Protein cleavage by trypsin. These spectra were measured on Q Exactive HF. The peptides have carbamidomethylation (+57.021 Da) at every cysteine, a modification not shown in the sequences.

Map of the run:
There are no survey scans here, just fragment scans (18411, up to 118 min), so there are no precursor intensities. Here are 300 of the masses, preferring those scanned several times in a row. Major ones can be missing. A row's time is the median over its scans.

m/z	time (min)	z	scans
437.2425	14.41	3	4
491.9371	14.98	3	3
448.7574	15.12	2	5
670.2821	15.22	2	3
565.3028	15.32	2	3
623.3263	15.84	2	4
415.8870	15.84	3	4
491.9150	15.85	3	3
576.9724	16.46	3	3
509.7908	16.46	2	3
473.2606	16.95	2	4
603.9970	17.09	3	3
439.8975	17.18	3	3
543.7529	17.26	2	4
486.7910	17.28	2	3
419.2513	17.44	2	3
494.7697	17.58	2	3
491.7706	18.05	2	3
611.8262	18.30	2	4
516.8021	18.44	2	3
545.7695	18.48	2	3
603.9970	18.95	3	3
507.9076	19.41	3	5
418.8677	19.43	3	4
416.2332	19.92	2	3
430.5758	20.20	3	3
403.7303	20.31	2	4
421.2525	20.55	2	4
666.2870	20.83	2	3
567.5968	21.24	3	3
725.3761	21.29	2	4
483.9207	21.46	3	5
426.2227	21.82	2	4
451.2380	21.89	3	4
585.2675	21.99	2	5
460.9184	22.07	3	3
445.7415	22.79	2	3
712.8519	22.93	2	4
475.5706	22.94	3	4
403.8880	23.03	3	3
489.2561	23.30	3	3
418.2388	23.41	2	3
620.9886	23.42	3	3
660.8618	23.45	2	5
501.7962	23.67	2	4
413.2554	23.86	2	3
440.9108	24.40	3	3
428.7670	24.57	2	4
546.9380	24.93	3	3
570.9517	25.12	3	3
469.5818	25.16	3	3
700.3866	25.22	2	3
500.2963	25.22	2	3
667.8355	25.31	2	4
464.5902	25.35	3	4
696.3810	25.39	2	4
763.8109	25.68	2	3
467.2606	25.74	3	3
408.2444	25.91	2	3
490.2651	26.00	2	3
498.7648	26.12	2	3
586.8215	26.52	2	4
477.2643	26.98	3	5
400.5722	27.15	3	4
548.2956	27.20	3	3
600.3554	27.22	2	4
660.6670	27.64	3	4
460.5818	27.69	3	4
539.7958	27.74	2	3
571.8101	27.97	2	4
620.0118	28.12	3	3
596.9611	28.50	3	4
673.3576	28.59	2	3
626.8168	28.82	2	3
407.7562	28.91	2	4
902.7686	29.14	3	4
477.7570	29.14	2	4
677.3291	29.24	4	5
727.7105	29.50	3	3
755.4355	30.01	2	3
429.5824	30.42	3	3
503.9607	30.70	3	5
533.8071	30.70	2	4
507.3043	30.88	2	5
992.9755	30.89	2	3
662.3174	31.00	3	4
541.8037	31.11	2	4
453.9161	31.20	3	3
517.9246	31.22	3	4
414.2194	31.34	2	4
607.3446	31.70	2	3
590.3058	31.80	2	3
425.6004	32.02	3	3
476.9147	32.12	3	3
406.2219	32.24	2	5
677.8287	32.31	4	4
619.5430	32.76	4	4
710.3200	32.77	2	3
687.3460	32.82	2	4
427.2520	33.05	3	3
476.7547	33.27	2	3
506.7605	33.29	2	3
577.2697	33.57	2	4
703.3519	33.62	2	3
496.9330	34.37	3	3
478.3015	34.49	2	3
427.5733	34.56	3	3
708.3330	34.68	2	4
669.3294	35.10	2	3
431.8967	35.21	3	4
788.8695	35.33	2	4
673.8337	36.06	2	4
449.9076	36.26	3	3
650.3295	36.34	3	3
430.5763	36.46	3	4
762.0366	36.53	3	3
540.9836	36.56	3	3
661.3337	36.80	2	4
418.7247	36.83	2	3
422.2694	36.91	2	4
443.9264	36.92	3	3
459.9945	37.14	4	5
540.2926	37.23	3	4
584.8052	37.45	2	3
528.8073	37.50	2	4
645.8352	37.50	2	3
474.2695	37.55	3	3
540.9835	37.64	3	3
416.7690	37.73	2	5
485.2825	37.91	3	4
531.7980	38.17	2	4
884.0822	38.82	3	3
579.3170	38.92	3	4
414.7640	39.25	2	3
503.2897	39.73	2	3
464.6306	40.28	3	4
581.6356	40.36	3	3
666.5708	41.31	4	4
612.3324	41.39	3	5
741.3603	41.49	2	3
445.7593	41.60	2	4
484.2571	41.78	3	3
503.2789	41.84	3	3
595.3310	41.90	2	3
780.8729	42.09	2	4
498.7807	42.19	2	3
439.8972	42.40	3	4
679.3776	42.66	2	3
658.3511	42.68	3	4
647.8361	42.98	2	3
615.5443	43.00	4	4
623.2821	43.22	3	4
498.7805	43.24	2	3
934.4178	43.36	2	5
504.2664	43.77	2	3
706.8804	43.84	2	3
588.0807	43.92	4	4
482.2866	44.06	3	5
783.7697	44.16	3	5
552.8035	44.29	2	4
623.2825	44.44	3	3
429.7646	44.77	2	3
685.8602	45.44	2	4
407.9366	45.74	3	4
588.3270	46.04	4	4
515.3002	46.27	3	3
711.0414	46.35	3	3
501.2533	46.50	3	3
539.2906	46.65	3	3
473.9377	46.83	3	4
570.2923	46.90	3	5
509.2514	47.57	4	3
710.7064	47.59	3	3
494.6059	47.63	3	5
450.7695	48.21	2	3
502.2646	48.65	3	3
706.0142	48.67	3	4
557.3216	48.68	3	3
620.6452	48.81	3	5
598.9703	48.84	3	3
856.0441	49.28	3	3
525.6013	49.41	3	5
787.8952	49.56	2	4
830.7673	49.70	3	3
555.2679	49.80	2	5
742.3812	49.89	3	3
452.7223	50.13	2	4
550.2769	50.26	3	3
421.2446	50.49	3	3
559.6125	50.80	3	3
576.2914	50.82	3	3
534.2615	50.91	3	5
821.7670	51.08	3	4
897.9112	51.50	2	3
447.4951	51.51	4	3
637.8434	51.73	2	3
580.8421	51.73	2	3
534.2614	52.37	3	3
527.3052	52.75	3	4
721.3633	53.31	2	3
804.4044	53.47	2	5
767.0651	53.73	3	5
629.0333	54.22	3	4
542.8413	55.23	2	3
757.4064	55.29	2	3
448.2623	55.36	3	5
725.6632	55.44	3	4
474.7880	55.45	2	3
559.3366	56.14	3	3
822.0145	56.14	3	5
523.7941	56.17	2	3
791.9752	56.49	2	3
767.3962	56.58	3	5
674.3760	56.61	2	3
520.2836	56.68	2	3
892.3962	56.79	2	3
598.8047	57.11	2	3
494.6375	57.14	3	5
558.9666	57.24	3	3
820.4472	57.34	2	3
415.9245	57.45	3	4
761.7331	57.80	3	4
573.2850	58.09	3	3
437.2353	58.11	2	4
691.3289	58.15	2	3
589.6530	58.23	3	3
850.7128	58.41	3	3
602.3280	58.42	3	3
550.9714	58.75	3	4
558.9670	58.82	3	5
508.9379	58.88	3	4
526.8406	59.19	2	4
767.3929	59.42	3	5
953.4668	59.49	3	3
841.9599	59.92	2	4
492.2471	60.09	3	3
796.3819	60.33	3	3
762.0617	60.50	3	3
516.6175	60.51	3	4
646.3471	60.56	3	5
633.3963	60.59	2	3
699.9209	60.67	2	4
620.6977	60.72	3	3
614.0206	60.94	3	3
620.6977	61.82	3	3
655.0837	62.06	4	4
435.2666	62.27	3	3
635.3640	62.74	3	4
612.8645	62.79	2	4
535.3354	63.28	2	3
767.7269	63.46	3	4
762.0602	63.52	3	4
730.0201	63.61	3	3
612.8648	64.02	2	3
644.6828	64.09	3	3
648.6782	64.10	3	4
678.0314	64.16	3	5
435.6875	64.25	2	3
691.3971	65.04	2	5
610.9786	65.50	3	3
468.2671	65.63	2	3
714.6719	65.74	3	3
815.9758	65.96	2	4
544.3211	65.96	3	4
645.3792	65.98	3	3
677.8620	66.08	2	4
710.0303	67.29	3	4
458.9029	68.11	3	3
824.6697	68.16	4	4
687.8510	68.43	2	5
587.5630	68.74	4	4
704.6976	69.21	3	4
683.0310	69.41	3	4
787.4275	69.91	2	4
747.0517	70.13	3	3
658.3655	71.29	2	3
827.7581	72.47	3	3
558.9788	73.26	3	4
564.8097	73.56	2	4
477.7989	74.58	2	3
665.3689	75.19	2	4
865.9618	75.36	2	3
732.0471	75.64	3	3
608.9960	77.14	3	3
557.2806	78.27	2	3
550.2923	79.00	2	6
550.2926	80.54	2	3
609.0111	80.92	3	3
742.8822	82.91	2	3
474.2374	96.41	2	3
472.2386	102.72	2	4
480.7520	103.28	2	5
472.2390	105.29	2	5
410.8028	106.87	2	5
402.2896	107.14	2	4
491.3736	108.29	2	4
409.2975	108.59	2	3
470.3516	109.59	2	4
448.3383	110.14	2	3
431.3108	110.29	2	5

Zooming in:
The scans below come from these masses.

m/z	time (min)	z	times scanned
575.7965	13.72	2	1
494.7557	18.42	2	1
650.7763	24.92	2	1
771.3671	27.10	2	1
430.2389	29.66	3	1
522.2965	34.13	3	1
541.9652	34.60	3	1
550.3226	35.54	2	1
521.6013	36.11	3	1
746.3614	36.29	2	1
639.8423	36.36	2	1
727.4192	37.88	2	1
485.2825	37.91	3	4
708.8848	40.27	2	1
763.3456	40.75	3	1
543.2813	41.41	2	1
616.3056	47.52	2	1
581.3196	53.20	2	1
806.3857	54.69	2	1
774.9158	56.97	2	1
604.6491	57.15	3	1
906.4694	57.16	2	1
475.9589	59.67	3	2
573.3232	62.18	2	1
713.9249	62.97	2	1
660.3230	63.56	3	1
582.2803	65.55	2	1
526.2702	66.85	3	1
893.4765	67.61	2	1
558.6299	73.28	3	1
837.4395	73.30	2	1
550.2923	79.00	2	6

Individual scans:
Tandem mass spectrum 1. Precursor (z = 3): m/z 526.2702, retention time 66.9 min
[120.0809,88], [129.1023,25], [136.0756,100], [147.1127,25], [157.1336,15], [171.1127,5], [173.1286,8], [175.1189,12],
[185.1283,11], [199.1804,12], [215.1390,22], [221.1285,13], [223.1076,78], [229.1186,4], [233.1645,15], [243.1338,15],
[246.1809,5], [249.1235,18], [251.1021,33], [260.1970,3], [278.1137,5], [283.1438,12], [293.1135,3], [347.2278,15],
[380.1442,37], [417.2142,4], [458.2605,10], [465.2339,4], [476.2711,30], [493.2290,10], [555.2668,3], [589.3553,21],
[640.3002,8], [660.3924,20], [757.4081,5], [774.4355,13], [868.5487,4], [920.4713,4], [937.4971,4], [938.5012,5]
Fragment annotation: {"147.1127": "y1", "246.1809": "y2", "347.2278": "y3", "476.2711": "y4", "589.3553": "y5", "660.3924": "y6", "774.4355": "y7", "937.4971": "y8", "251.1021": "b2", "380.1442": "b3", "493.2290": "b4", "640.3002": "b5", "129.1023": "y1-H2O", "458.2605": "y4-H2O", "757.4081": "y7-NH3", "920.4713": "y8-NH3", "223.1076": "a2", "465.2339": "a4", "157.1336": "int AL-CO", "185.1283": "int AL", "215.1390": "int EI-CO", "243.1338": "int EI", "278.1137": "int YN", "293.1135": "int YE", "120.0809": "F immonium", "136.0756": "Y immonium"}
Putative peptide: SYEIFYNALETVK, probability 0.99

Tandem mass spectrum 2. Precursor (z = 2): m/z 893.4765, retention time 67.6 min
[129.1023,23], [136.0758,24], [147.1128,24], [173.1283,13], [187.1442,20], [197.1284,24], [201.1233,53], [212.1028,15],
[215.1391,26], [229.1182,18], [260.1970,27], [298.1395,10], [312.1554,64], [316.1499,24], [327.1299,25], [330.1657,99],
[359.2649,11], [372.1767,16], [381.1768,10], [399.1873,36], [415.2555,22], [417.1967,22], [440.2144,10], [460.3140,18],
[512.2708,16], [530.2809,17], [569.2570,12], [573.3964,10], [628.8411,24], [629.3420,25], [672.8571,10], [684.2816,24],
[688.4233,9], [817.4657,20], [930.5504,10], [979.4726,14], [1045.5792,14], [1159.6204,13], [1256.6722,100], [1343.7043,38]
Fragment annotation: {"147.1128": "y1", "260.1970": "y2", "359.2649": "y3", "460.3140": "y4", "573.3964": "y5", "688.4233": "y6", "817.4657": "y7", "930.5504": "y8", "1045.5792": "y9", "1159.6204": "y10", "1256.6722": "y11", "628.8411": "y11 2+", "1343.7043": "y12", "215.1391": "b2", "330.1657": "b3", "530.2809": "b5", "129.1023": "y1-H2O", "197.1284": "b2-H2O", "312.1554": "b3-H2O", "512.2708": "b5-H2O", "187.1442": "a2", "173.1283": "int LS-CO", "201.1233": "int LS", "212.1028": "int PN", "229.1182": "int DL", "298.1395": "int DLS-H2O", "316.1499": "int DLS", "327.1299": "int PND", "417.1967": "int TDLS", "440.2144": "int PNDI", "569.2570": "int PNDIE", "684.2816": "int PNDIED", "629.3420": "y11 2+ iso1"}
Putative peptide: LTDLSPNDIEDITVLK, probability 0.99

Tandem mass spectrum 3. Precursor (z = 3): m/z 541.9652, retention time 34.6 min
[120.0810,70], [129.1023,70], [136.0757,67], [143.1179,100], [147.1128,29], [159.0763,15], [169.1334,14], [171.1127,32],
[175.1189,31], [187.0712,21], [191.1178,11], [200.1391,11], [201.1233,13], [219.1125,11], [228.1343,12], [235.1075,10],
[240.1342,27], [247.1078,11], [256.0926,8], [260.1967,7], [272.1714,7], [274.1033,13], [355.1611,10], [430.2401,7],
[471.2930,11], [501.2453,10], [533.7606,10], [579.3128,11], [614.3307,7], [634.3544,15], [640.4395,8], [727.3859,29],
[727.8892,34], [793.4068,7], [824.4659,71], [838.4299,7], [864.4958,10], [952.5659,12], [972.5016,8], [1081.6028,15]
Fragment annotation: {"175.1189": "y1", "501.2453": "y3", "614.3307": "y4", "824.4659": "y6", "952.5659": "y7", "1081.6028": "y8", "634.3544": "y10 2+", "727.3859": "y12 2+", "171.1127": "b2", "228.1343": "b3", "143.1179": "a2", "200.1391": "a3", "159.0763": "int GE-CO", "187.0712": "int GE", "256.0926": "int GES-H2O", "274.1033": "int GES", "136.0757": "Y immonium", "727.8892": "y12 2+ iso1"}
Putative peptide: AVGESVEKPLLYYR, probability 0.99

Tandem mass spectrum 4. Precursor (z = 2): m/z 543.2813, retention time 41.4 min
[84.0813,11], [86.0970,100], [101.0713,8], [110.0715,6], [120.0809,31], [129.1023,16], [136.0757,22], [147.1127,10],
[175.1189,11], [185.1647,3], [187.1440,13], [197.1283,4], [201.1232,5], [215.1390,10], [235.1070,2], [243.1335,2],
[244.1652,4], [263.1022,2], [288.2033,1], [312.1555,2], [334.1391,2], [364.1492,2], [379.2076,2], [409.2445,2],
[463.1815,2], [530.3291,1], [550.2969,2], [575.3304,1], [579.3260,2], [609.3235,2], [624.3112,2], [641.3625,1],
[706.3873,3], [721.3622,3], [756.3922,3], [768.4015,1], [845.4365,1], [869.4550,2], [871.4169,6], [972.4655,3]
Fragment annotation: {"147.1127": "y1", "409.2445": "y3", "609.3235": "y5", "756.3922": "y6", "871.4169": "y7", "972.4655": "y8", "215.1390": "b2", "129.1023": "y1-H2O", "197.1283": "b2-H2O", "312.1555": "b3-H2O", "187.1440": "a2", "235.1070": "int DF-CO", "263.1022": "int DF", "334.1391": "int DFA", "364.1492": "int TDF", "463.1815": "int DFAE", "84.0813": "K-NH3 immonium", "86.0970": "L/I immonium", "120.0809": "F immonium", "136.0757": "Y immonium"}
Putative peptide: LTDFAEYVK, probability 0.99

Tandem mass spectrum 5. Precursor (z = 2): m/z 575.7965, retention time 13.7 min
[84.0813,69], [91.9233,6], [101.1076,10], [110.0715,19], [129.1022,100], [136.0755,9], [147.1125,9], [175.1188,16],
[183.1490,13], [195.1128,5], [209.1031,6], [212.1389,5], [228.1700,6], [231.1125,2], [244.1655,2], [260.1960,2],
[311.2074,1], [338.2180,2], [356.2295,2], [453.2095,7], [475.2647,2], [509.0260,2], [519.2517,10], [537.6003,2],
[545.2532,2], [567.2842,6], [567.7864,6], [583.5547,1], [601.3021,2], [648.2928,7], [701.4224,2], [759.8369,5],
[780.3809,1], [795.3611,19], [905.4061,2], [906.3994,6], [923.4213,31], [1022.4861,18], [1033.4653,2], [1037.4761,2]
Fragment annotation: {"175.1188": "y1", "519.2517": "y4", "648.2928": "y5", "795.3611": "y6", "923.4213": "y7", "1022.4861": "y8", "228.1700": "b2", "356.2295": "b3", "905.4061": "y7-H2O", "906.3994": "y7-NH3", "453.2095": "y7-H2O 2+", "338.2180": "b3-H2O", "101.1076": "a1", "567.2842": "precursor-NH3 2+", "84.0813": "K-NH3 immonium", "567.7864": "precursor-NH3 2+ iso1"}
Putative peptide: KVQFESQER, probability 0.99

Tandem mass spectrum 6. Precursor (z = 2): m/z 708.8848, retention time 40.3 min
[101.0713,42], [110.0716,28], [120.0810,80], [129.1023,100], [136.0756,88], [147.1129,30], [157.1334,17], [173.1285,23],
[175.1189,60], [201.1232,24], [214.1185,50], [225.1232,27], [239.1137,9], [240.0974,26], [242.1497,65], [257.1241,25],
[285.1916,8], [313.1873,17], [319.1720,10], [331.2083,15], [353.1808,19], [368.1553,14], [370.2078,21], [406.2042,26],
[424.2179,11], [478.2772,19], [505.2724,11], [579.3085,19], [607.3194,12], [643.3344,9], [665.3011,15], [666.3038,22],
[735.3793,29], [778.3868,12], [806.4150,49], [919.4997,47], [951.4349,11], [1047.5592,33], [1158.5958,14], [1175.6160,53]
Fragment annotation: {"175.1189": "y1", "331.2083": "y3", "478.2772": "y4", "607.3194": "y5", "735.3793": "y6", "806.4150": "y7", "919.4997": "y8", "1047.5592": "y9", "1175.6160": "y10", "242.1497": "b2", "370.2078": "b3", "1158.5958": "y10-NH3", "579.3085": "y10-H2O 2+", "643.3344": "y11-H2O 2+", "225.1232": "b2-NH3", "353.1808": "b3-NH3", "257.1241": "int QQ", "313.1873": "int QLA", "101.0713": "Q immonium", "120.0810": "F immonium"}
Putative peptide: LQQQLAQEFGVR, probability 0.99

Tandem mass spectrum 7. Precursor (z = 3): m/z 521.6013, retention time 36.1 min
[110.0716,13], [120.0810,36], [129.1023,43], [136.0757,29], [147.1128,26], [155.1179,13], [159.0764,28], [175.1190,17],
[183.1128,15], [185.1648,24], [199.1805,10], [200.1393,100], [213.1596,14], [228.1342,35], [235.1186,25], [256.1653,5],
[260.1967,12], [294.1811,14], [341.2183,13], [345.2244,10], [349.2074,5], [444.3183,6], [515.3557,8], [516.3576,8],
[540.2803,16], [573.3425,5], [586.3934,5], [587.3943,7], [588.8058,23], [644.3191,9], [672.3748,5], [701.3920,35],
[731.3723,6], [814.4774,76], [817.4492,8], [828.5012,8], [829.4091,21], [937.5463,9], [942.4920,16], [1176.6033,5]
Fragment annotation: {"147.1128": "y1", "294.1811": "y2", "829.4091": "y7", "942.4920": "y8", "540.2803": "y9 2+", "1176.6033": "y10", "588.8058": "y10 2+", "731.3723": "y13 2+", "159.0764": "b2", "129.1023": "y1-H2O", "644.3191": "y11-H2O 2+", "110.0716": "H immonium", "120.0810": "F immonium", "136.0757": "Y immonium"}
Putative peptide: TGVEPHIGEVSYFK, probability 0.99

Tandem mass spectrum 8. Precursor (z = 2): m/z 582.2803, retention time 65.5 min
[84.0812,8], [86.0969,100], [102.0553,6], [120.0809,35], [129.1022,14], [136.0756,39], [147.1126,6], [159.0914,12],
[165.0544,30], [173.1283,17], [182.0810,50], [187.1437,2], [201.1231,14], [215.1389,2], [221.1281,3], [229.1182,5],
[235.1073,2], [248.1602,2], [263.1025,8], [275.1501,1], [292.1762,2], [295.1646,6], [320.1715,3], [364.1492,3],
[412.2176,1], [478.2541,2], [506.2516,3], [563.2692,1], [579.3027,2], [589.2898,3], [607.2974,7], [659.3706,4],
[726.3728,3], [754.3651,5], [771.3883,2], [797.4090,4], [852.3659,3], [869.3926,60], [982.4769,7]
Fragment annotation: {"182.0810": "y1", "295.1646": "y2", "320.1715": "b2", "506.2516": "b3", "607.2974": "b4", "754.3651": "b5", "869.3926": "b6", "982.4769": "b7", "589.2898": "b4-H2O", "852.3659": "b6-NH3", "292.1762": "a2", "478.2541": "a3", "579.3027": "a4", "726.3728": "a5", "201.1231": "int DL-CO", "229.1182": "int DL", "235.1073": "int FD-CO", "263.1025": "int FD", "364.1492": "int TFD", "86.0969": "L/I immonium", "120.0809": "F immonium", "136.0756": "Y immonium", "159.0914": "W immonium"}
Putative peptide: RYWTFDLY, probability 0.99

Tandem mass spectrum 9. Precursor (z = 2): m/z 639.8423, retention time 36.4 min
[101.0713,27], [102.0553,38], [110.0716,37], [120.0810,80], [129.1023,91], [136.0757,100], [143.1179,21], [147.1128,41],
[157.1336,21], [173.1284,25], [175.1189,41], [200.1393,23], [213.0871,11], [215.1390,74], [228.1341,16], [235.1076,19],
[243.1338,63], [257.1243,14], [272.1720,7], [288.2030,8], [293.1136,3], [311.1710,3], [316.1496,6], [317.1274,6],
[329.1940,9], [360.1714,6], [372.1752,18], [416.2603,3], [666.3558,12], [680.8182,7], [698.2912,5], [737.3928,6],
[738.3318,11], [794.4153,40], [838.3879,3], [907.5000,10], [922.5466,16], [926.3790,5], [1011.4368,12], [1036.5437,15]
Fragment annotation: {"175.1189": "y1", "416.2603": "y4", "666.3558": "y6", "737.3928": "y7", "794.4153": "y8", "907.5000": "y9", "1036.5437": "y10", "243.1338": "b2", "372.1752": "b3", "215.1390": "a2", "102.0553": "E immonium", "136.0757": "Y immonium"}
Putative peptide: IEEIGASYAIGR, probability 0.99

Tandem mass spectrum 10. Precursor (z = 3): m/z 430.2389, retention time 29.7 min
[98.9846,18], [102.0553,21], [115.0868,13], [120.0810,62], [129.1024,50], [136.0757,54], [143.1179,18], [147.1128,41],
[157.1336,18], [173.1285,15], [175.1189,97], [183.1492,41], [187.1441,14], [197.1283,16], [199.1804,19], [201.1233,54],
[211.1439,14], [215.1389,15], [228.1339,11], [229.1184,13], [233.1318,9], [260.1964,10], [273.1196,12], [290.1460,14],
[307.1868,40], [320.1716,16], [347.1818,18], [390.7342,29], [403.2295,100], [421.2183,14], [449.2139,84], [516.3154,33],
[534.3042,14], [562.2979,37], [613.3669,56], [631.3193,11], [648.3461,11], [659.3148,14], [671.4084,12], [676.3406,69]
Fragment annotation: {"175.1189": "y1", "290.1460": "y2", "403.2295": "y3", "516.3154": "y4", "613.3669": "y5", "307.1868": "y5 2+", "320.1716": "b2", "449.2139": "b3", "562.2979": "b4", "676.3406": "b5", "273.1196": "y2-NH3", "659.3148": "b5-NH3", "421.2183": "a3", "534.3042": "a4", "648.3461": "a5", "183.1492": "int PI-CO", "201.1233": "int ID-CO", "211.1439": "int PI", "228.1339": "int IN", "229.1184": "int ID", "102.0553": "E immonium", "136.0757": "Y immonium"}
Putative peptide: RYEINPIIDR, probability 0.99

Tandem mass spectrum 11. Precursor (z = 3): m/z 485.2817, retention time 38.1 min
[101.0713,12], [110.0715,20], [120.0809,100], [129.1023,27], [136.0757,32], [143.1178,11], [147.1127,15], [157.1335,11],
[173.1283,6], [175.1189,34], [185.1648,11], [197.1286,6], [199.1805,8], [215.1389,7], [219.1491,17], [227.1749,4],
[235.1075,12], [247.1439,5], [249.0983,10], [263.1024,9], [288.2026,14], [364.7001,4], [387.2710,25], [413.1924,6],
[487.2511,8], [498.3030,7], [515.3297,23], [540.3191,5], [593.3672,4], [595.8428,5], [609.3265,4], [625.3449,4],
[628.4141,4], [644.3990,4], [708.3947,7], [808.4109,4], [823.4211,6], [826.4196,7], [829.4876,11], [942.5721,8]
Fragment annotation: {"175.1189": "y1", "288.2026": "y2", "387.2710": "y3", "515.3297": "y4", "628.4141": "y5", "829.4876": "y7", "942.5721": "y8", "540.3191": "y9 2+", "247.1439": "b2", "625.3449": "b5", "826.4196": "b7", "498.3030": "y4-NH3", "808.4109": "b7-H2O", "219.1491": "a2", "413.1924": "int FQH", "101.0713": "Q immonium", "110.0715": "H immonium", "120.0809": "F immonium"}
Putative peptide: VFQHLSNLQVLR, probability 0.99

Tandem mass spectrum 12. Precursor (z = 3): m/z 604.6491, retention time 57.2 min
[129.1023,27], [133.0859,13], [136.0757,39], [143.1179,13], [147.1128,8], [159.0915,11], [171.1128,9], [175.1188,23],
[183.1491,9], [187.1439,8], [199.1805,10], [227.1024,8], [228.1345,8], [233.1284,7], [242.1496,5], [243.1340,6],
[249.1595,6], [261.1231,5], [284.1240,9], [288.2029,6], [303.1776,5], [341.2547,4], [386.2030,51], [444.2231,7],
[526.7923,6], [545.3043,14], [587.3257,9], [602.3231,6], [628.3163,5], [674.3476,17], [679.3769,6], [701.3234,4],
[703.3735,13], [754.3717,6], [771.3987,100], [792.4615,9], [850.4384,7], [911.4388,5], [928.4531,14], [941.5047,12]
Fragment annotation: {"175.1188": "y1", "288.2029": "y2", "545.3043": "y4", "674.3476": "y5", "771.3987": "y6", "386.2030": "y6 2+", "941.5047": "y8", "701.3234": "b7", "928.4531": "b10", "754.3717": "y6-NH3", "143.1179": "int AV-CO", "171.1128": "int AV", "227.1024": "int PE", "228.1345": "int NL", "242.1496": "int QL", "284.1240": "int PDA"}
Putative peptide: FGGNLPDAVGIPEEQLR, probability 0.99

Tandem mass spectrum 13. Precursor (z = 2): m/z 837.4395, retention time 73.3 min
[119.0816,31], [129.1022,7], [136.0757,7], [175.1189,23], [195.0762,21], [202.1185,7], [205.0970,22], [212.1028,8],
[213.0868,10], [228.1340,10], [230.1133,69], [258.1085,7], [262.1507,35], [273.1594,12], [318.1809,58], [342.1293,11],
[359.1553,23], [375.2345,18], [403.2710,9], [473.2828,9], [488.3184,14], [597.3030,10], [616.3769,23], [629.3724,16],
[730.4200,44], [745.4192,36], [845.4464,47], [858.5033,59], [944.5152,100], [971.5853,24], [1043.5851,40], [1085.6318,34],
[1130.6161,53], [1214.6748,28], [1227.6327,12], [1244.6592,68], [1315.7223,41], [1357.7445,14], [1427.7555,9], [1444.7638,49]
Fragment annotation: {"175.1189": "y1", "262.1507": "y2", "375.2345": "y3", "488.3184": "y4", "616.3769": "y5", "745.4192": "y6", "858.5033": "y7", "971.5853": "y8", "1085.6318": "y9", "1214.6748": "y10", "1315.7223": "y11", "1444.7638": "y12", "230.1133": "b2", "359.1553": "b3", "212.1028": "b2-H2O", "213.0868": "b2-NH3", "342.1293": "b3-NH3", "202.1185": "a2", "228.1340": "int NL", "258.1085": "int QE"}
Putative peptide: TQETENLLEQLISR, probability 0.99

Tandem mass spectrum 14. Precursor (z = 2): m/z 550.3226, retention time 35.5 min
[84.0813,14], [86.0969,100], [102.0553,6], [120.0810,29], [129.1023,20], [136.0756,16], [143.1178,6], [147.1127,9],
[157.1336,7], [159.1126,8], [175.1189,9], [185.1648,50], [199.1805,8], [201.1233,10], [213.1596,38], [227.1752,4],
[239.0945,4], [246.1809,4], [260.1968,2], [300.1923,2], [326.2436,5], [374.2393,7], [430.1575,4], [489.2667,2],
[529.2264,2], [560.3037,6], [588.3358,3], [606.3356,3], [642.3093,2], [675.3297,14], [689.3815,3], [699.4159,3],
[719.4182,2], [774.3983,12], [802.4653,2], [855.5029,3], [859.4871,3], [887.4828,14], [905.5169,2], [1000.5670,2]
Fragment annotation: {"147.1127": "y1", "246.1809": "y2", "374.2393": "y4", "489.2667": "y5", "560.3037": "y6", "675.3297": "y7", "774.3983": "y8", "887.4828": "y9", "1000.5670": "y10", "213.1596": "b2", "326.2436": "b3", "129.1023": "y1-H2O", "300.1923": "y3-NH3", "185.1648": "a2", "199.1805": "int LL-CO", "227.1752": "int LL", "84.0813": "K-NH3 immonium", "86.0969": "L/I immonium"}
Putative peptide: VLLVDADGAVK, probability 0.99

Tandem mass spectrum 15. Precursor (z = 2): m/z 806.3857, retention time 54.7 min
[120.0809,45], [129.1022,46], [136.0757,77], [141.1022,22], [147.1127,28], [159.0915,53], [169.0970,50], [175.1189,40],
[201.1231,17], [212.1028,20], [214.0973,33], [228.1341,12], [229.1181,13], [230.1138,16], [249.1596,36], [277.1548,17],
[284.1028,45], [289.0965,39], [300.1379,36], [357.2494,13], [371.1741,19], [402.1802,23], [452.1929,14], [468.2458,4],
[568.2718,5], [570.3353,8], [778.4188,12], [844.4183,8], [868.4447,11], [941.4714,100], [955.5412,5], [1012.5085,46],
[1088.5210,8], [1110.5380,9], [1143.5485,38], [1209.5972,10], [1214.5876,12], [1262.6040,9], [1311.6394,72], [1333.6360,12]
Fragment annotation: {"175.1189": "y1", "568.2718": "y4", "844.4183": "y6", "941.4714": "y7", "1012.5085": "y8", "1143.5485": "y9", "1214.5876": "y10", "1311.6394": "y11", "284.1028": "b2-NH3", "452.1929": "b4-NH3", "141.1022": "int PA-CO", "169.0970": "int PA", "212.1028": "int NP", "249.1596": "int YI-CO", "277.1548": "int YI", "300.1379": "int PAM", "371.1741": "int PAMA", "136.0757": "Y immonium", "159.0915": "W immonium"}
Putative peptide: WNPAMAPYIYTER, probability 0.99

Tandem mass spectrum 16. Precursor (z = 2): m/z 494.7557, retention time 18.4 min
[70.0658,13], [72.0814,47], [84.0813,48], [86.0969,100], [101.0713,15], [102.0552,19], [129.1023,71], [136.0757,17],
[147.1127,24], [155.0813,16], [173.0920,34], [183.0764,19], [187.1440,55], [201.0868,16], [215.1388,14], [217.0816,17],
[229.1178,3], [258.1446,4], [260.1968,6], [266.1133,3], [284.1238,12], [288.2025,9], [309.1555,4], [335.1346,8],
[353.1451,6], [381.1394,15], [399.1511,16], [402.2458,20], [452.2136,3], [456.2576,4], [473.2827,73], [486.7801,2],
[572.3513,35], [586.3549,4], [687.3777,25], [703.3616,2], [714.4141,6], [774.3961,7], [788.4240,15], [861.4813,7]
Fragment annotation: none made
Putative peptide: no confident match

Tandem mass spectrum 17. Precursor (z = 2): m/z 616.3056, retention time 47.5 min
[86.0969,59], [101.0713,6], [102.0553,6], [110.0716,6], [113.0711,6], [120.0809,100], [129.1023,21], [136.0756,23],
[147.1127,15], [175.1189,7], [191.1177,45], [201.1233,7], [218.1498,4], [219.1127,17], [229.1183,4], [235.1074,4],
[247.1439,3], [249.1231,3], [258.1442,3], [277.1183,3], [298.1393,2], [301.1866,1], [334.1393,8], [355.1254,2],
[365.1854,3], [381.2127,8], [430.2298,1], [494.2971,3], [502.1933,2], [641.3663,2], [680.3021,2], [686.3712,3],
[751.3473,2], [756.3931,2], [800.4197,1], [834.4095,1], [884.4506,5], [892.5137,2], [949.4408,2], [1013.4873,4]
Fragment annotation: {"147.1127": "y1", "218.1498": "y2", "381.2127": "y3", "494.2971": "y4", "641.3663": "y5", "756.3931": "y6", "884.4506": "y8", "1013.4873": "y9", "219.1127": "b2", "129.1023": "y1-H2O", "201.1233": "y2-NH3", "191.1177": "a2", "235.1074": "int YA", "249.1231": "int FE-CO", "277.1183": "int FE", "334.1393": "int FEG", "86.0969": "L/I immonium", "102.0553": "E immonium", "120.0809": "F immonium", "136.0756": "Y immonium"}
Putative peptide: AFEGADFIYAK, probability 0.99

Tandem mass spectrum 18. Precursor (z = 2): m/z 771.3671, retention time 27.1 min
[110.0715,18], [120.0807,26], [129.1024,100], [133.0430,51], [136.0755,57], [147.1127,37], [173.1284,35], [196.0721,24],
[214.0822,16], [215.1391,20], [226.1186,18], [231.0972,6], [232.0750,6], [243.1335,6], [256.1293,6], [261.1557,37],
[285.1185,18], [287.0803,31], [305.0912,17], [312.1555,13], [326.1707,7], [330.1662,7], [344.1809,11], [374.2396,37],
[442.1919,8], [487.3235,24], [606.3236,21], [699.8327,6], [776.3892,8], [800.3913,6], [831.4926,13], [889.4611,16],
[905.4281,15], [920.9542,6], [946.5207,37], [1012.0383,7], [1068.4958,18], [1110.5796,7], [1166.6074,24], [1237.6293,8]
Fragment annotation: {"147.1127": "y1", "261.1557": "y2", "374.2396": "y3", "487.3235": "y4", "831.4926": "y8", "946.5207": "y9", "1166.6074": "y11", "305.0912": "b3", "129.1024": "y1-H2O", "287.0803": "b3-H2O", "133.0430": "C(cam) immonium", "136.0755": "Y immonium"}
Putative peptide: GSCAGYN(+0.98)GSTVLINK, probability 0.50 / GSCAGYN(+0.98)GSTVIINK, probability 0.50

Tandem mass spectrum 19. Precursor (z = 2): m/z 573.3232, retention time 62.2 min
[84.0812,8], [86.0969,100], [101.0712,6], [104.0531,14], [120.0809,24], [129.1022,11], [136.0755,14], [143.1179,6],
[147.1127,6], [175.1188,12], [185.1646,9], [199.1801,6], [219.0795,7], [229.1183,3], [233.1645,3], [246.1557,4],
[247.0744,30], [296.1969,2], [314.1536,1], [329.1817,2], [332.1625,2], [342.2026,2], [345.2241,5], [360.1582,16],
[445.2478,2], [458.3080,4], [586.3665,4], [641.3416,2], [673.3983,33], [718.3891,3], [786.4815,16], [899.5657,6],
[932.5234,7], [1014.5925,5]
Fragment annotation: {"175.1188": "y1", "246.1557": "y2", "345.2241": "y3", "458.3080": "y4", "586.3665": "y5", "673.3983": "y6", "786.4815": "y7", "899.5657": "y8", "1014.5925": "y9", "247.0744": "b2", "360.1582": "b3", "219.0795": "a2", "332.1625": "a3", "229.1183": "int DL", "329.1817": "int LSQ", "342.2026": "int DLL", "86.0969": "L/I immonium", "101.0712": "Q immonium", "104.0531": "M immonium"}
Putative peptide: MDLLSQIVAR, probability 0.99

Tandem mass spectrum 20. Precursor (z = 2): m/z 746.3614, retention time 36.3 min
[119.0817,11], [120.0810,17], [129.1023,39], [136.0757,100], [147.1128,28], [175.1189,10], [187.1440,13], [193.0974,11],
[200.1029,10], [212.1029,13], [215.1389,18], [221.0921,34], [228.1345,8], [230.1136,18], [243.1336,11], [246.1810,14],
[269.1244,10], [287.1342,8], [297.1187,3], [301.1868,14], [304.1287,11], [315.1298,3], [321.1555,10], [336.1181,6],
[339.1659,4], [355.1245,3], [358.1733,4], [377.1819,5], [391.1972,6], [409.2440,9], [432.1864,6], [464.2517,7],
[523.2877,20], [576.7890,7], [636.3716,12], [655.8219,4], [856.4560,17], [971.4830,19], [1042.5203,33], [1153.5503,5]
Fragment annotation: {"147.1128": "y1", "246.1810": "y2", "409.2440": "y3", "523.2877": "y4", "636.3716": "y5", "856.4560": "y7", "971.4830": "y8", "1042.5203": "y9", "221.0921": "b2", "129.1023": "y1-H2O", "1153.5503": "y10-NH3", "576.7890": "y10-H2O 2+", "655.8219": "y12-H2O 2+", "304.1287": "b3-H2O", "432.1864": "b4-H2O", "193.0974": "a2", "200.1029": "int QA", "212.1029": "int TQ-H2O", "228.1345": "int IN", "230.1136": "int TQ", "269.1244": "int GTQ-H2O", "287.1342": "int GTQ", "315.1298": "int QAD", "336.1181": "int DGY", "358.1733": "int GTQA", "377.1819": "int NYV", "391.1972": "int YIN", "136.0757": "Y immonium"}
Putative peptide: YGTQADGYINYVK, probability 0.99

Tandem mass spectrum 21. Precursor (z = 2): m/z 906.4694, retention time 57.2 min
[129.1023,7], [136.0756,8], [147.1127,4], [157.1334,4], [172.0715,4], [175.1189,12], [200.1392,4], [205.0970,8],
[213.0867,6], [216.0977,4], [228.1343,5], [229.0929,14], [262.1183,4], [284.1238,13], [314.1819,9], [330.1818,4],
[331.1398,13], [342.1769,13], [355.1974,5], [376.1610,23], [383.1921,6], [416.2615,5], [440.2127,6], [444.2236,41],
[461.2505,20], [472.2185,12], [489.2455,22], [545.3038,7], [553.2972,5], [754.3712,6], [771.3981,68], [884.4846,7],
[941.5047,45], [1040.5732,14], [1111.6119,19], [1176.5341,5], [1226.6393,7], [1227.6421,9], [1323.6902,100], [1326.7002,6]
The same neutral mass as scan 12, at another charge and at about the same time. Recurring here: scan 12's y1, y4, y6 and y8.
Fragment annotation: {"175.1189": "y1", "416.2615": "y3", "545.3038": "y4", "771.3981": "y6", "884.4846": "y7", "941.5047": "y8", "1040.5732": "y9", "1111.6119": "y10", "1226.6393": "y11", "1323.6902": "y12", "205.0970": "b2", "262.1183": "b3", "376.1610": "b4", "489.2455": "b5", "754.3712": "y6-NH3", "472.2185": "b5-NH3", "461.2505": "a5", "172.0715": "int GN", "200.1392": "int NL-CO", "213.0867": "int PD", "228.1343": "int NL", "229.0929": "int GGN", "284.1238": "int PDA", "342.1769": "int GGNL", "383.1921": "int PDAV", "440.2127": "int NLPD", "553.2972": "int PDAVGI", "1227.6421": "y11 iso1"}
Putative peptide: FGGNLPDAVGIPEEQLR, probability 0.99

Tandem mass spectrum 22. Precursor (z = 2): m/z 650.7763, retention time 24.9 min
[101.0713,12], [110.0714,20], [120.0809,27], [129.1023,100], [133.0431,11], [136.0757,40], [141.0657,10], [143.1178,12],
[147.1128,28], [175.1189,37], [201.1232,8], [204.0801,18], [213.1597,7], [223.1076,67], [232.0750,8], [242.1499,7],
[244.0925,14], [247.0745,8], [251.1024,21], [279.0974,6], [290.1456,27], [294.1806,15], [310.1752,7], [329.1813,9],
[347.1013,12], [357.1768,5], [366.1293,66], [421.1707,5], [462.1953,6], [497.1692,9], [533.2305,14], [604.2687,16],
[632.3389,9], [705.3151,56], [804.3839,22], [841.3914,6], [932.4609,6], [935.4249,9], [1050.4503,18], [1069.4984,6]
Fragment annotation: {"175.1189": "y1", "290.1456": "y2", "462.1953": "y4", "533.2305": "y5", "604.2687": "y6", "705.3151": "y7", "804.3839": "y8", "935.4249": "y9", "1050.4503": "y10", "251.1024": "b2", "366.1293": "b3", "497.1692": "b4", "223.1076": "a2", "201.1232": "int VT", "244.0925": "int AGD", "247.0745": "int DM", "279.0974": "int YD", "136.0757": "Y immonium"}
Putative peptide: SYDMVTAAGDDR, probability 0.99

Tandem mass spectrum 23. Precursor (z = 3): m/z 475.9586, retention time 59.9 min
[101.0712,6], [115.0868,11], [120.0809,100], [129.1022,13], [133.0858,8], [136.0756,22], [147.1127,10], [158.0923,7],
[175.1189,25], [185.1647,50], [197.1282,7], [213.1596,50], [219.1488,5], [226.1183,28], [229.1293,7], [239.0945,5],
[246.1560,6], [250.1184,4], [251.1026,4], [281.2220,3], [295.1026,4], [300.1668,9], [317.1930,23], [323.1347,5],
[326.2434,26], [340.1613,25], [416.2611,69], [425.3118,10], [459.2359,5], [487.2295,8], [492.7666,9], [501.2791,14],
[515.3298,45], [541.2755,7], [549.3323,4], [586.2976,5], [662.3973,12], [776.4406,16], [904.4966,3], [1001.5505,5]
Fragment annotation: {"175.1189": "y1", "246.1560": "y2", "317.1930": "y3", "416.2611": "y4", "515.3298": "y5", "662.3973": "y6", "776.4406": "y7", "904.4966": "y8", "1001.5505": "y9", "501.2791": "y9 2+", "213.1596": "b2", "326.2434": "b3", "425.3118": "b4", "158.0923": "y1-NH3", "229.1293": "y2-NH3", "300.1668": "y3-NH3", "492.7666": "y9-NH3 2+", "185.1647": "a2", "197.1282": "int VP", "226.1183": "int PQ", "340.1613": "int PQN", "487.2295": "int PQNF", "586.2976": "int PQNFV", "101.0712": "Q immonium", "120.0809": "F immonium"}
Putative peptide: VLIVPQNFVVAAR, probability 0.99

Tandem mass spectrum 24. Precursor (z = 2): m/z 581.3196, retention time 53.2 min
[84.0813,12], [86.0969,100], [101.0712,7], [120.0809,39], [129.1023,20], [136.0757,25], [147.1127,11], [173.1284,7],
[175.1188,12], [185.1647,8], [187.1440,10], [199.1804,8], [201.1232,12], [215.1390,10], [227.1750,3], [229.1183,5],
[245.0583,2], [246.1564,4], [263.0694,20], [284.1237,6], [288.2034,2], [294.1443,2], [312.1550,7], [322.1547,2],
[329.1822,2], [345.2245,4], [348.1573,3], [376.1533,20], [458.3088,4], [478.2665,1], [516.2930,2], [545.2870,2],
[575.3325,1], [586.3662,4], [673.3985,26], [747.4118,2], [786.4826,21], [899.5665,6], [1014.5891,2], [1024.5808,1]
Compared with scan 19, the neutral mass is about 15.99 Da heavier. The peaks in common include that scan's y2, y3, y4, y5, y6, y7, y8 and y9. Moved by the same mass: that scan's b2 to 263.0694, b3 to 376.1533.
Fragment annotation: {"175.1188": "y1", "246.1564": "y2", "345.2245": "y3", "458.3088": "y4", "586.3662": "y5", "673.3985": "y6", "786.4826": "y7", "899.5665": "y8", "1014.5891": "y9", "263.0694": "b2", "376.1533": "b3", "245.0583": "b2-H2O", "312.1550": "b3-CH4SO", "348.1573": "a3", "173.1284": "int LS-CO", "199.1804": "int LL-CO", "201.1232": "int LS", "227.1750": "int LL", "229.1183": "int DL", "329.1822": "int LSQ", "86.0969": "L/I immonium", "101.0712": "Q immonium"}
Putative peptide: M(+15.99)DLLSQIVAR, probability 0.99

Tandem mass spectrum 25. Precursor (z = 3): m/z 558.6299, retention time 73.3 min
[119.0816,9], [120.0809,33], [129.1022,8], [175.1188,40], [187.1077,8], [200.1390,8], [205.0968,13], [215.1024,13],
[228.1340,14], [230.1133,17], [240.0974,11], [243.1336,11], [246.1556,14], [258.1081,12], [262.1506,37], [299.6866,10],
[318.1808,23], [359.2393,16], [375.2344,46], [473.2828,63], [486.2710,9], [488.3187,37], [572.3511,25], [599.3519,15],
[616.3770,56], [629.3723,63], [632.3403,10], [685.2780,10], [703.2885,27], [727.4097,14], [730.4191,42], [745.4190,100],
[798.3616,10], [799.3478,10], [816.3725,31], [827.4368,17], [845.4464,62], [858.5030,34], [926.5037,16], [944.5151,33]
Same neutral mass as scan 13, at another charge and at about the same time. The peaks in common include scan 13's b2, y1, y2, y3, y4, y5, y6 and y7.
Fragment annotation: {"175.1188": "y1", "262.1506": "y2", "375.2344": "y3", "488.3187": "y4", "616.3770": "y5", "745.4190": "y6", "858.5030": "y7", "230.1133": "b2", "703.2885": "b6", "816.3725": "b7", "599.3519": "y5-NH3", "299.6866": "y5-H2O 2+", "727.4097": "y6-H2O", "685.2780": "b6-H2O", "798.3616": "b7-H2O", "799.3478": "b7-NH3", "200.1390": "int NL-CO", "228.1340": "int NL", "240.0974": "int QE-H2O", "243.1336": "int LE", "258.1081": "int QE"}
Putative peptide: TQETENLLEQLISR, probability 0.99

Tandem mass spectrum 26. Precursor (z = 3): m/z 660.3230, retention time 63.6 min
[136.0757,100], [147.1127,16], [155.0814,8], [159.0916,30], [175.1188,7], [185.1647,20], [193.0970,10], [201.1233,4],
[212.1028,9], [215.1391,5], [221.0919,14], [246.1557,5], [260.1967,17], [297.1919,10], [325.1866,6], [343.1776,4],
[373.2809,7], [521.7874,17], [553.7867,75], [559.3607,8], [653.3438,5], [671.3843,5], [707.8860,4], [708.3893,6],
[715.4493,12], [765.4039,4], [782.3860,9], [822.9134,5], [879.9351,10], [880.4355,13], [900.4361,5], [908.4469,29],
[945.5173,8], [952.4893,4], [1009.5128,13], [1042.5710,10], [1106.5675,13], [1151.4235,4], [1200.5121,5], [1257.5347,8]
Fragment annotation: {"147.1127": "y1", "260.1967": "y2", "373.2809": "y3", "559.3607": "y4", "707.8860": "y12 2+", "765.4039": "y13 2+", "822.9134": "y14 2+", "879.9351": "y15 2+", "908.4469": "y16 2+", "221.0919": "b2", "193.0970": "a2", "136.0757": "Y immonium", "159.0916": "W immonium", "708.3893": "y12 2+ iso1", "880.4355": "y15 2+ iso1"}
Putative peptide: YGNDDDRADDIAVWLLK, probability 0.99

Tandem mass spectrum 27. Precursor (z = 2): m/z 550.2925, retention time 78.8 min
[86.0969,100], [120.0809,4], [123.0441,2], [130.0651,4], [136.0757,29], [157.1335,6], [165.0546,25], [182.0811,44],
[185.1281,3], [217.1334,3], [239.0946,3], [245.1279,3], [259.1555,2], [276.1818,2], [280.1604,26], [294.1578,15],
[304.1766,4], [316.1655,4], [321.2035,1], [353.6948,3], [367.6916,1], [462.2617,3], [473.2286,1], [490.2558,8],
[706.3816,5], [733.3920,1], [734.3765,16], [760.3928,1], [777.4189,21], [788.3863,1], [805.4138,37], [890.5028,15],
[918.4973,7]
Fragment annotation: {"182.0811": "y1", "304.1766": "b2", "490.2558": "b3", "294.1578": "b4 2+", "734.3765": "b5", "367.6916": "b5 2+", "805.4138": "b6", "918.4973": "b7", "473.2286": "b3-NH3", "788.3863": "b6-NH3", "276.1818": "a2", "462.2617": "a3", "706.3816": "a5", "777.4189": "a6", "890.5028": "a7", "157.1335": "int AL-CO", "185.1281": "int AL", "217.1334": "int PF-CO", "245.1279": "int PF", "316.1655": "int PFA", "86.0969": "L/I immonium", "120.0809": "F immonium", "136.0757": "Y immonium"}
Putative peptide: RFWPFALY, probability 0.99

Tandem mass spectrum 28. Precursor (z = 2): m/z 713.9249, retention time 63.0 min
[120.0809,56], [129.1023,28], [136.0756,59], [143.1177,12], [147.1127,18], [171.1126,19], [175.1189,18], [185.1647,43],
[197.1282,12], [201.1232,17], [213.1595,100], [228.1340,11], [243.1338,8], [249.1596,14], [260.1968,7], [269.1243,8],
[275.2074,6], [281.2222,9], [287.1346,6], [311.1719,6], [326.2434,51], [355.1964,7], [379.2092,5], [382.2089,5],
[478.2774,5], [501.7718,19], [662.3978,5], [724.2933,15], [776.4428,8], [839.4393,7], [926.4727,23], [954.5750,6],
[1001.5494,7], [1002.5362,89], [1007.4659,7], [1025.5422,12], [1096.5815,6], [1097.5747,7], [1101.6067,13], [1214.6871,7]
Relative to scan 23, the neutral mass is about 0.98 Da heavier. Recurring here: that scan's b2, b3, y1, y6 and y7. Moved by the same mass, divided by the ion's charge: scan 23's y9 to 1002.5362, y9 2+ to 501.7718.
Fragment annotation: {"175.1189": "y1", "662.3978": "y6", "776.4428": "y7", "1002.5362": "y9", "501.7718": "y9 2+", "1101.6067": "y10", "1214.6871": "y11", "213.1595": "b2", "326.2434": "b3", "185.1647": "a2", "143.1177": "int VA-CO", "171.1126": "int VA", "197.1282": "int VP", "120.0809": "F immonium"}
Putative peptide: VLIVPQ(+0.98)NFVVAAR, probability 0.90 / VLIVPQN(+0.98)FVVAAR, probability 0.05

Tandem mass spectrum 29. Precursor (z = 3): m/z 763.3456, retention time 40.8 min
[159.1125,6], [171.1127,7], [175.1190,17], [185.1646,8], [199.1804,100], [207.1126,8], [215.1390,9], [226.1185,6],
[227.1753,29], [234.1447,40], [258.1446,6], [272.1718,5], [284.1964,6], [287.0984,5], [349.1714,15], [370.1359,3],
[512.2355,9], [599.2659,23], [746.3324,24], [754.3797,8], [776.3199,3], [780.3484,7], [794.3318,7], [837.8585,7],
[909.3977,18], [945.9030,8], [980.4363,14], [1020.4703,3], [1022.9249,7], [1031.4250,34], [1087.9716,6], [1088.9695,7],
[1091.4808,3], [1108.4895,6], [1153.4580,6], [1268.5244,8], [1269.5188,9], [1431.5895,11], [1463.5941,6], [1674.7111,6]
Fragment annotation: {"234.1447": "y2", "349.1714": "y3", "512.2355": "y4", "599.2659": "y5", "746.3324": "y6", "909.3977": "y7", "980.4363": "y8", "1108.4895": "y9", "1268.5244": "y10", "1431.5895": "y11", "780.3484": "y12 2+", "1674.7111": "y13", "837.8585": "y13 2+", "1031.4250": "y17 2+", "1087.9716": "y18 2+", "227.1753": "b2", "284.1964": "b3", "199.1804": "a2", "171.1127": "int IG", "287.0984": "int GDN", "1269.5188": "y10 iso1"}
Putative peptide: IIGDNTDKYCQAYFSYDSK, probability 0.99

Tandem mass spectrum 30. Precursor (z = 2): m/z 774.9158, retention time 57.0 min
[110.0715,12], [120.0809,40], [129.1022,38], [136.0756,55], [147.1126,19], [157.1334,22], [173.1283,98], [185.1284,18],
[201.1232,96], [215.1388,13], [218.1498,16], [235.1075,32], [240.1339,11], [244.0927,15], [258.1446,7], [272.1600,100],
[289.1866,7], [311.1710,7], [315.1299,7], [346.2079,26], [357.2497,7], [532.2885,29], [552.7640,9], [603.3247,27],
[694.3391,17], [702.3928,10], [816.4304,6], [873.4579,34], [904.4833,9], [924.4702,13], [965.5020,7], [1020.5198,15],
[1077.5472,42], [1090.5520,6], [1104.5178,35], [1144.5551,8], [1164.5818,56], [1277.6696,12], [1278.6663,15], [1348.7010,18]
Fragment annotation: {"147.1126": "y1", "218.1498": "y2", "289.1866": "y3", "346.2079": "y4", "532.2885": "y5", "603.3247": "y6", "702.3928": "y7", "816.4304": "y8", "873.4579": "y9", "1020.5198": "y10", "1077.5472": "y11", "1164.5818": "y12", "1277.6696": "y13", "1348.7010": "y14", "201.1232": "b2", "272.1600": "b3", "129.1022": "y1-H2O", "173.1283": "a2", "157.1334": "int AL-CO", "185.1284": "int AL", "240.1339": "int LSG-H2O", "258.1446": "int LSG", "120.0809": "F immonium", "1278.6663": "y13 iso1"}
Putative peptide: TVALSGFGNVAWGAAK, probability 0.75 / TVAISGFGNVAWGAAK, probability 0.25

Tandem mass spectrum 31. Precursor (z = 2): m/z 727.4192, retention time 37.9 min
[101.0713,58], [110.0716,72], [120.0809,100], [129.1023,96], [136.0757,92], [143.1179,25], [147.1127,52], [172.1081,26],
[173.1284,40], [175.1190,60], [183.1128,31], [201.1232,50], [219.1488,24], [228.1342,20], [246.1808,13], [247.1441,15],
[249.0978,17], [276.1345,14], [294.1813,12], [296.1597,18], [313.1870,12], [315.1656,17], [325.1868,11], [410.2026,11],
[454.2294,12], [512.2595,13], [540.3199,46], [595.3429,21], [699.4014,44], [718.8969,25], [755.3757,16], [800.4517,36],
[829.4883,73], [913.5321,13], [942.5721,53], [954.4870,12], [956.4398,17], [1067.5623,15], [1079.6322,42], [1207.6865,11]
The same neutral mass as scan 11, at another charge and at about the same time. Recurring here: that scan's b2, y1, y7, y8 and y9 2+.
Fragment annotation: {"175.1190": "y1", "829.4883": "y7", "942.5721": "y8", "1079.6322": "y9", "540.3199": "y9 2+", "1207.6865": "y10", "247.1441": "b2", "512.2595": "b4", "1067.5623": "b9", "595.3429": "y10-H2O 2+", "219.1488": "a2", "718.8969": "precursor-NH3 2+", "173.1284": "int LS-CO", "183.1128": "int LS-H2O", "201.1232": "int LS", "228.1342": "int NL", "276.1345": "int FQ", "315.1656": "int LSN", "101.0713": "Q immonium", "110.0716": "H immonium", "120.0809": "F immonium"}
Putative peptide: VFQHLSNLQVLR, probability 0.99
Further peaks fit a co-eluting peptide: QALDNITPQVEVK/2 at m/z 727.90, with y1 147.1127, y2 246.1808, b3 313.1870, y6 699.4014, y7 800.4517, y8 913.5321

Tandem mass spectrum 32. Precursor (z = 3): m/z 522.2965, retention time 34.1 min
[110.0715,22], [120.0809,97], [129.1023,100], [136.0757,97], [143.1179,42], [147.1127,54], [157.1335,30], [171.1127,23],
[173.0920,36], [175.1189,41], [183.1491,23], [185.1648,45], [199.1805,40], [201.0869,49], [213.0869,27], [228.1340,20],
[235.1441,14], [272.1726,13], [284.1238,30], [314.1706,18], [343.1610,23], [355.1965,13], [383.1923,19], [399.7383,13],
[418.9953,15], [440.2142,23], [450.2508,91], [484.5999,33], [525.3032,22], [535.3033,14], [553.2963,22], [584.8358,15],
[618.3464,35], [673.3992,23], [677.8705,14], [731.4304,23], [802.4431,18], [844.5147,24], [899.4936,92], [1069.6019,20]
Fragment annotation: {"147.1127": "y1", "673.3992": "y5", "802.4431": "y6", "899.4936": "y7", "450.2508": "y7 2+", "1069.6019": "y9", "535.3033": "y9 2+", "584.8358": "y10 2+", "677.8705": "y12 2+", "484.5999": "y13 3+", "553.2963": "b6", "129.1023": "y1-H2O", "183.1491": "a2", "525.3032": "a6", "228.1340": "int AVG", "284.1238": "int PDA", "343.1610": "int DAVG", "383.1923": "int PDAV", "440.2142": "int PDAVG"}
Putative peptide: LPDAVGIPEEQLRK, probability 0.99

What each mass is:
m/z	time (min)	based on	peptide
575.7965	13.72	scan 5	KVQFESQER
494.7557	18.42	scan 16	no label
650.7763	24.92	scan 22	SYDMVTAAGDDR
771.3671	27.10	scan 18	GSCAGYN(+0.98)GSTVLINK (I or L uncertain)
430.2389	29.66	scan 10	RYEINPIIDR
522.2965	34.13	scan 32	LPDAVGIPEEQLRK
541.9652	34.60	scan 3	AVGESVEKPLLYYR
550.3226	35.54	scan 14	VLLVDADGAVK
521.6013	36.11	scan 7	TGVEPHIGEVSYFK
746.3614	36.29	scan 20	YGTQADGYINYVK
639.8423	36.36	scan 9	IEEIGASYAIGR
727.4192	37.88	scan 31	VFQHLSNLQVLR
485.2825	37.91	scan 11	VFQHLSNLQVLR
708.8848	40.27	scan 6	LQQQLAQEFGVR
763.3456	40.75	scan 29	IIGDNTDKYCQAYFSYDSK
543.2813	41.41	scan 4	LTDFAEYVK
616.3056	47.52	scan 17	AFEGADFIYAK
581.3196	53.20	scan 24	M(+15.99)DLLSQIVAR
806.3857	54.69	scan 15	WNPAMAPYIYTER
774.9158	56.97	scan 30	TVALSGFGNVAWGAAK (I or L uncertain)
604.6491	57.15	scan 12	FGGNLPDAVGIPEEQLR
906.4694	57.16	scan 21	FGGNLPDAVGIPEEQLR
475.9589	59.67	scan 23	VLIVPQNFVVAAR
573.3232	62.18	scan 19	MDLLSQIVAR
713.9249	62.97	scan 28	VLIVPQ(+0.98)NFVVAAR (site uncertain)
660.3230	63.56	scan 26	YGNDDDRADDIAVWLLK
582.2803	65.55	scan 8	RYWTFDLY
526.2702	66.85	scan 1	SYEIFYNALETVK
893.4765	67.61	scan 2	LTDLSPNDIEDITVLK
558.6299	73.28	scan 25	TQETENLLEQLISR
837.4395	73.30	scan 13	TQETENLLEQLISR
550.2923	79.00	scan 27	RFWPFALY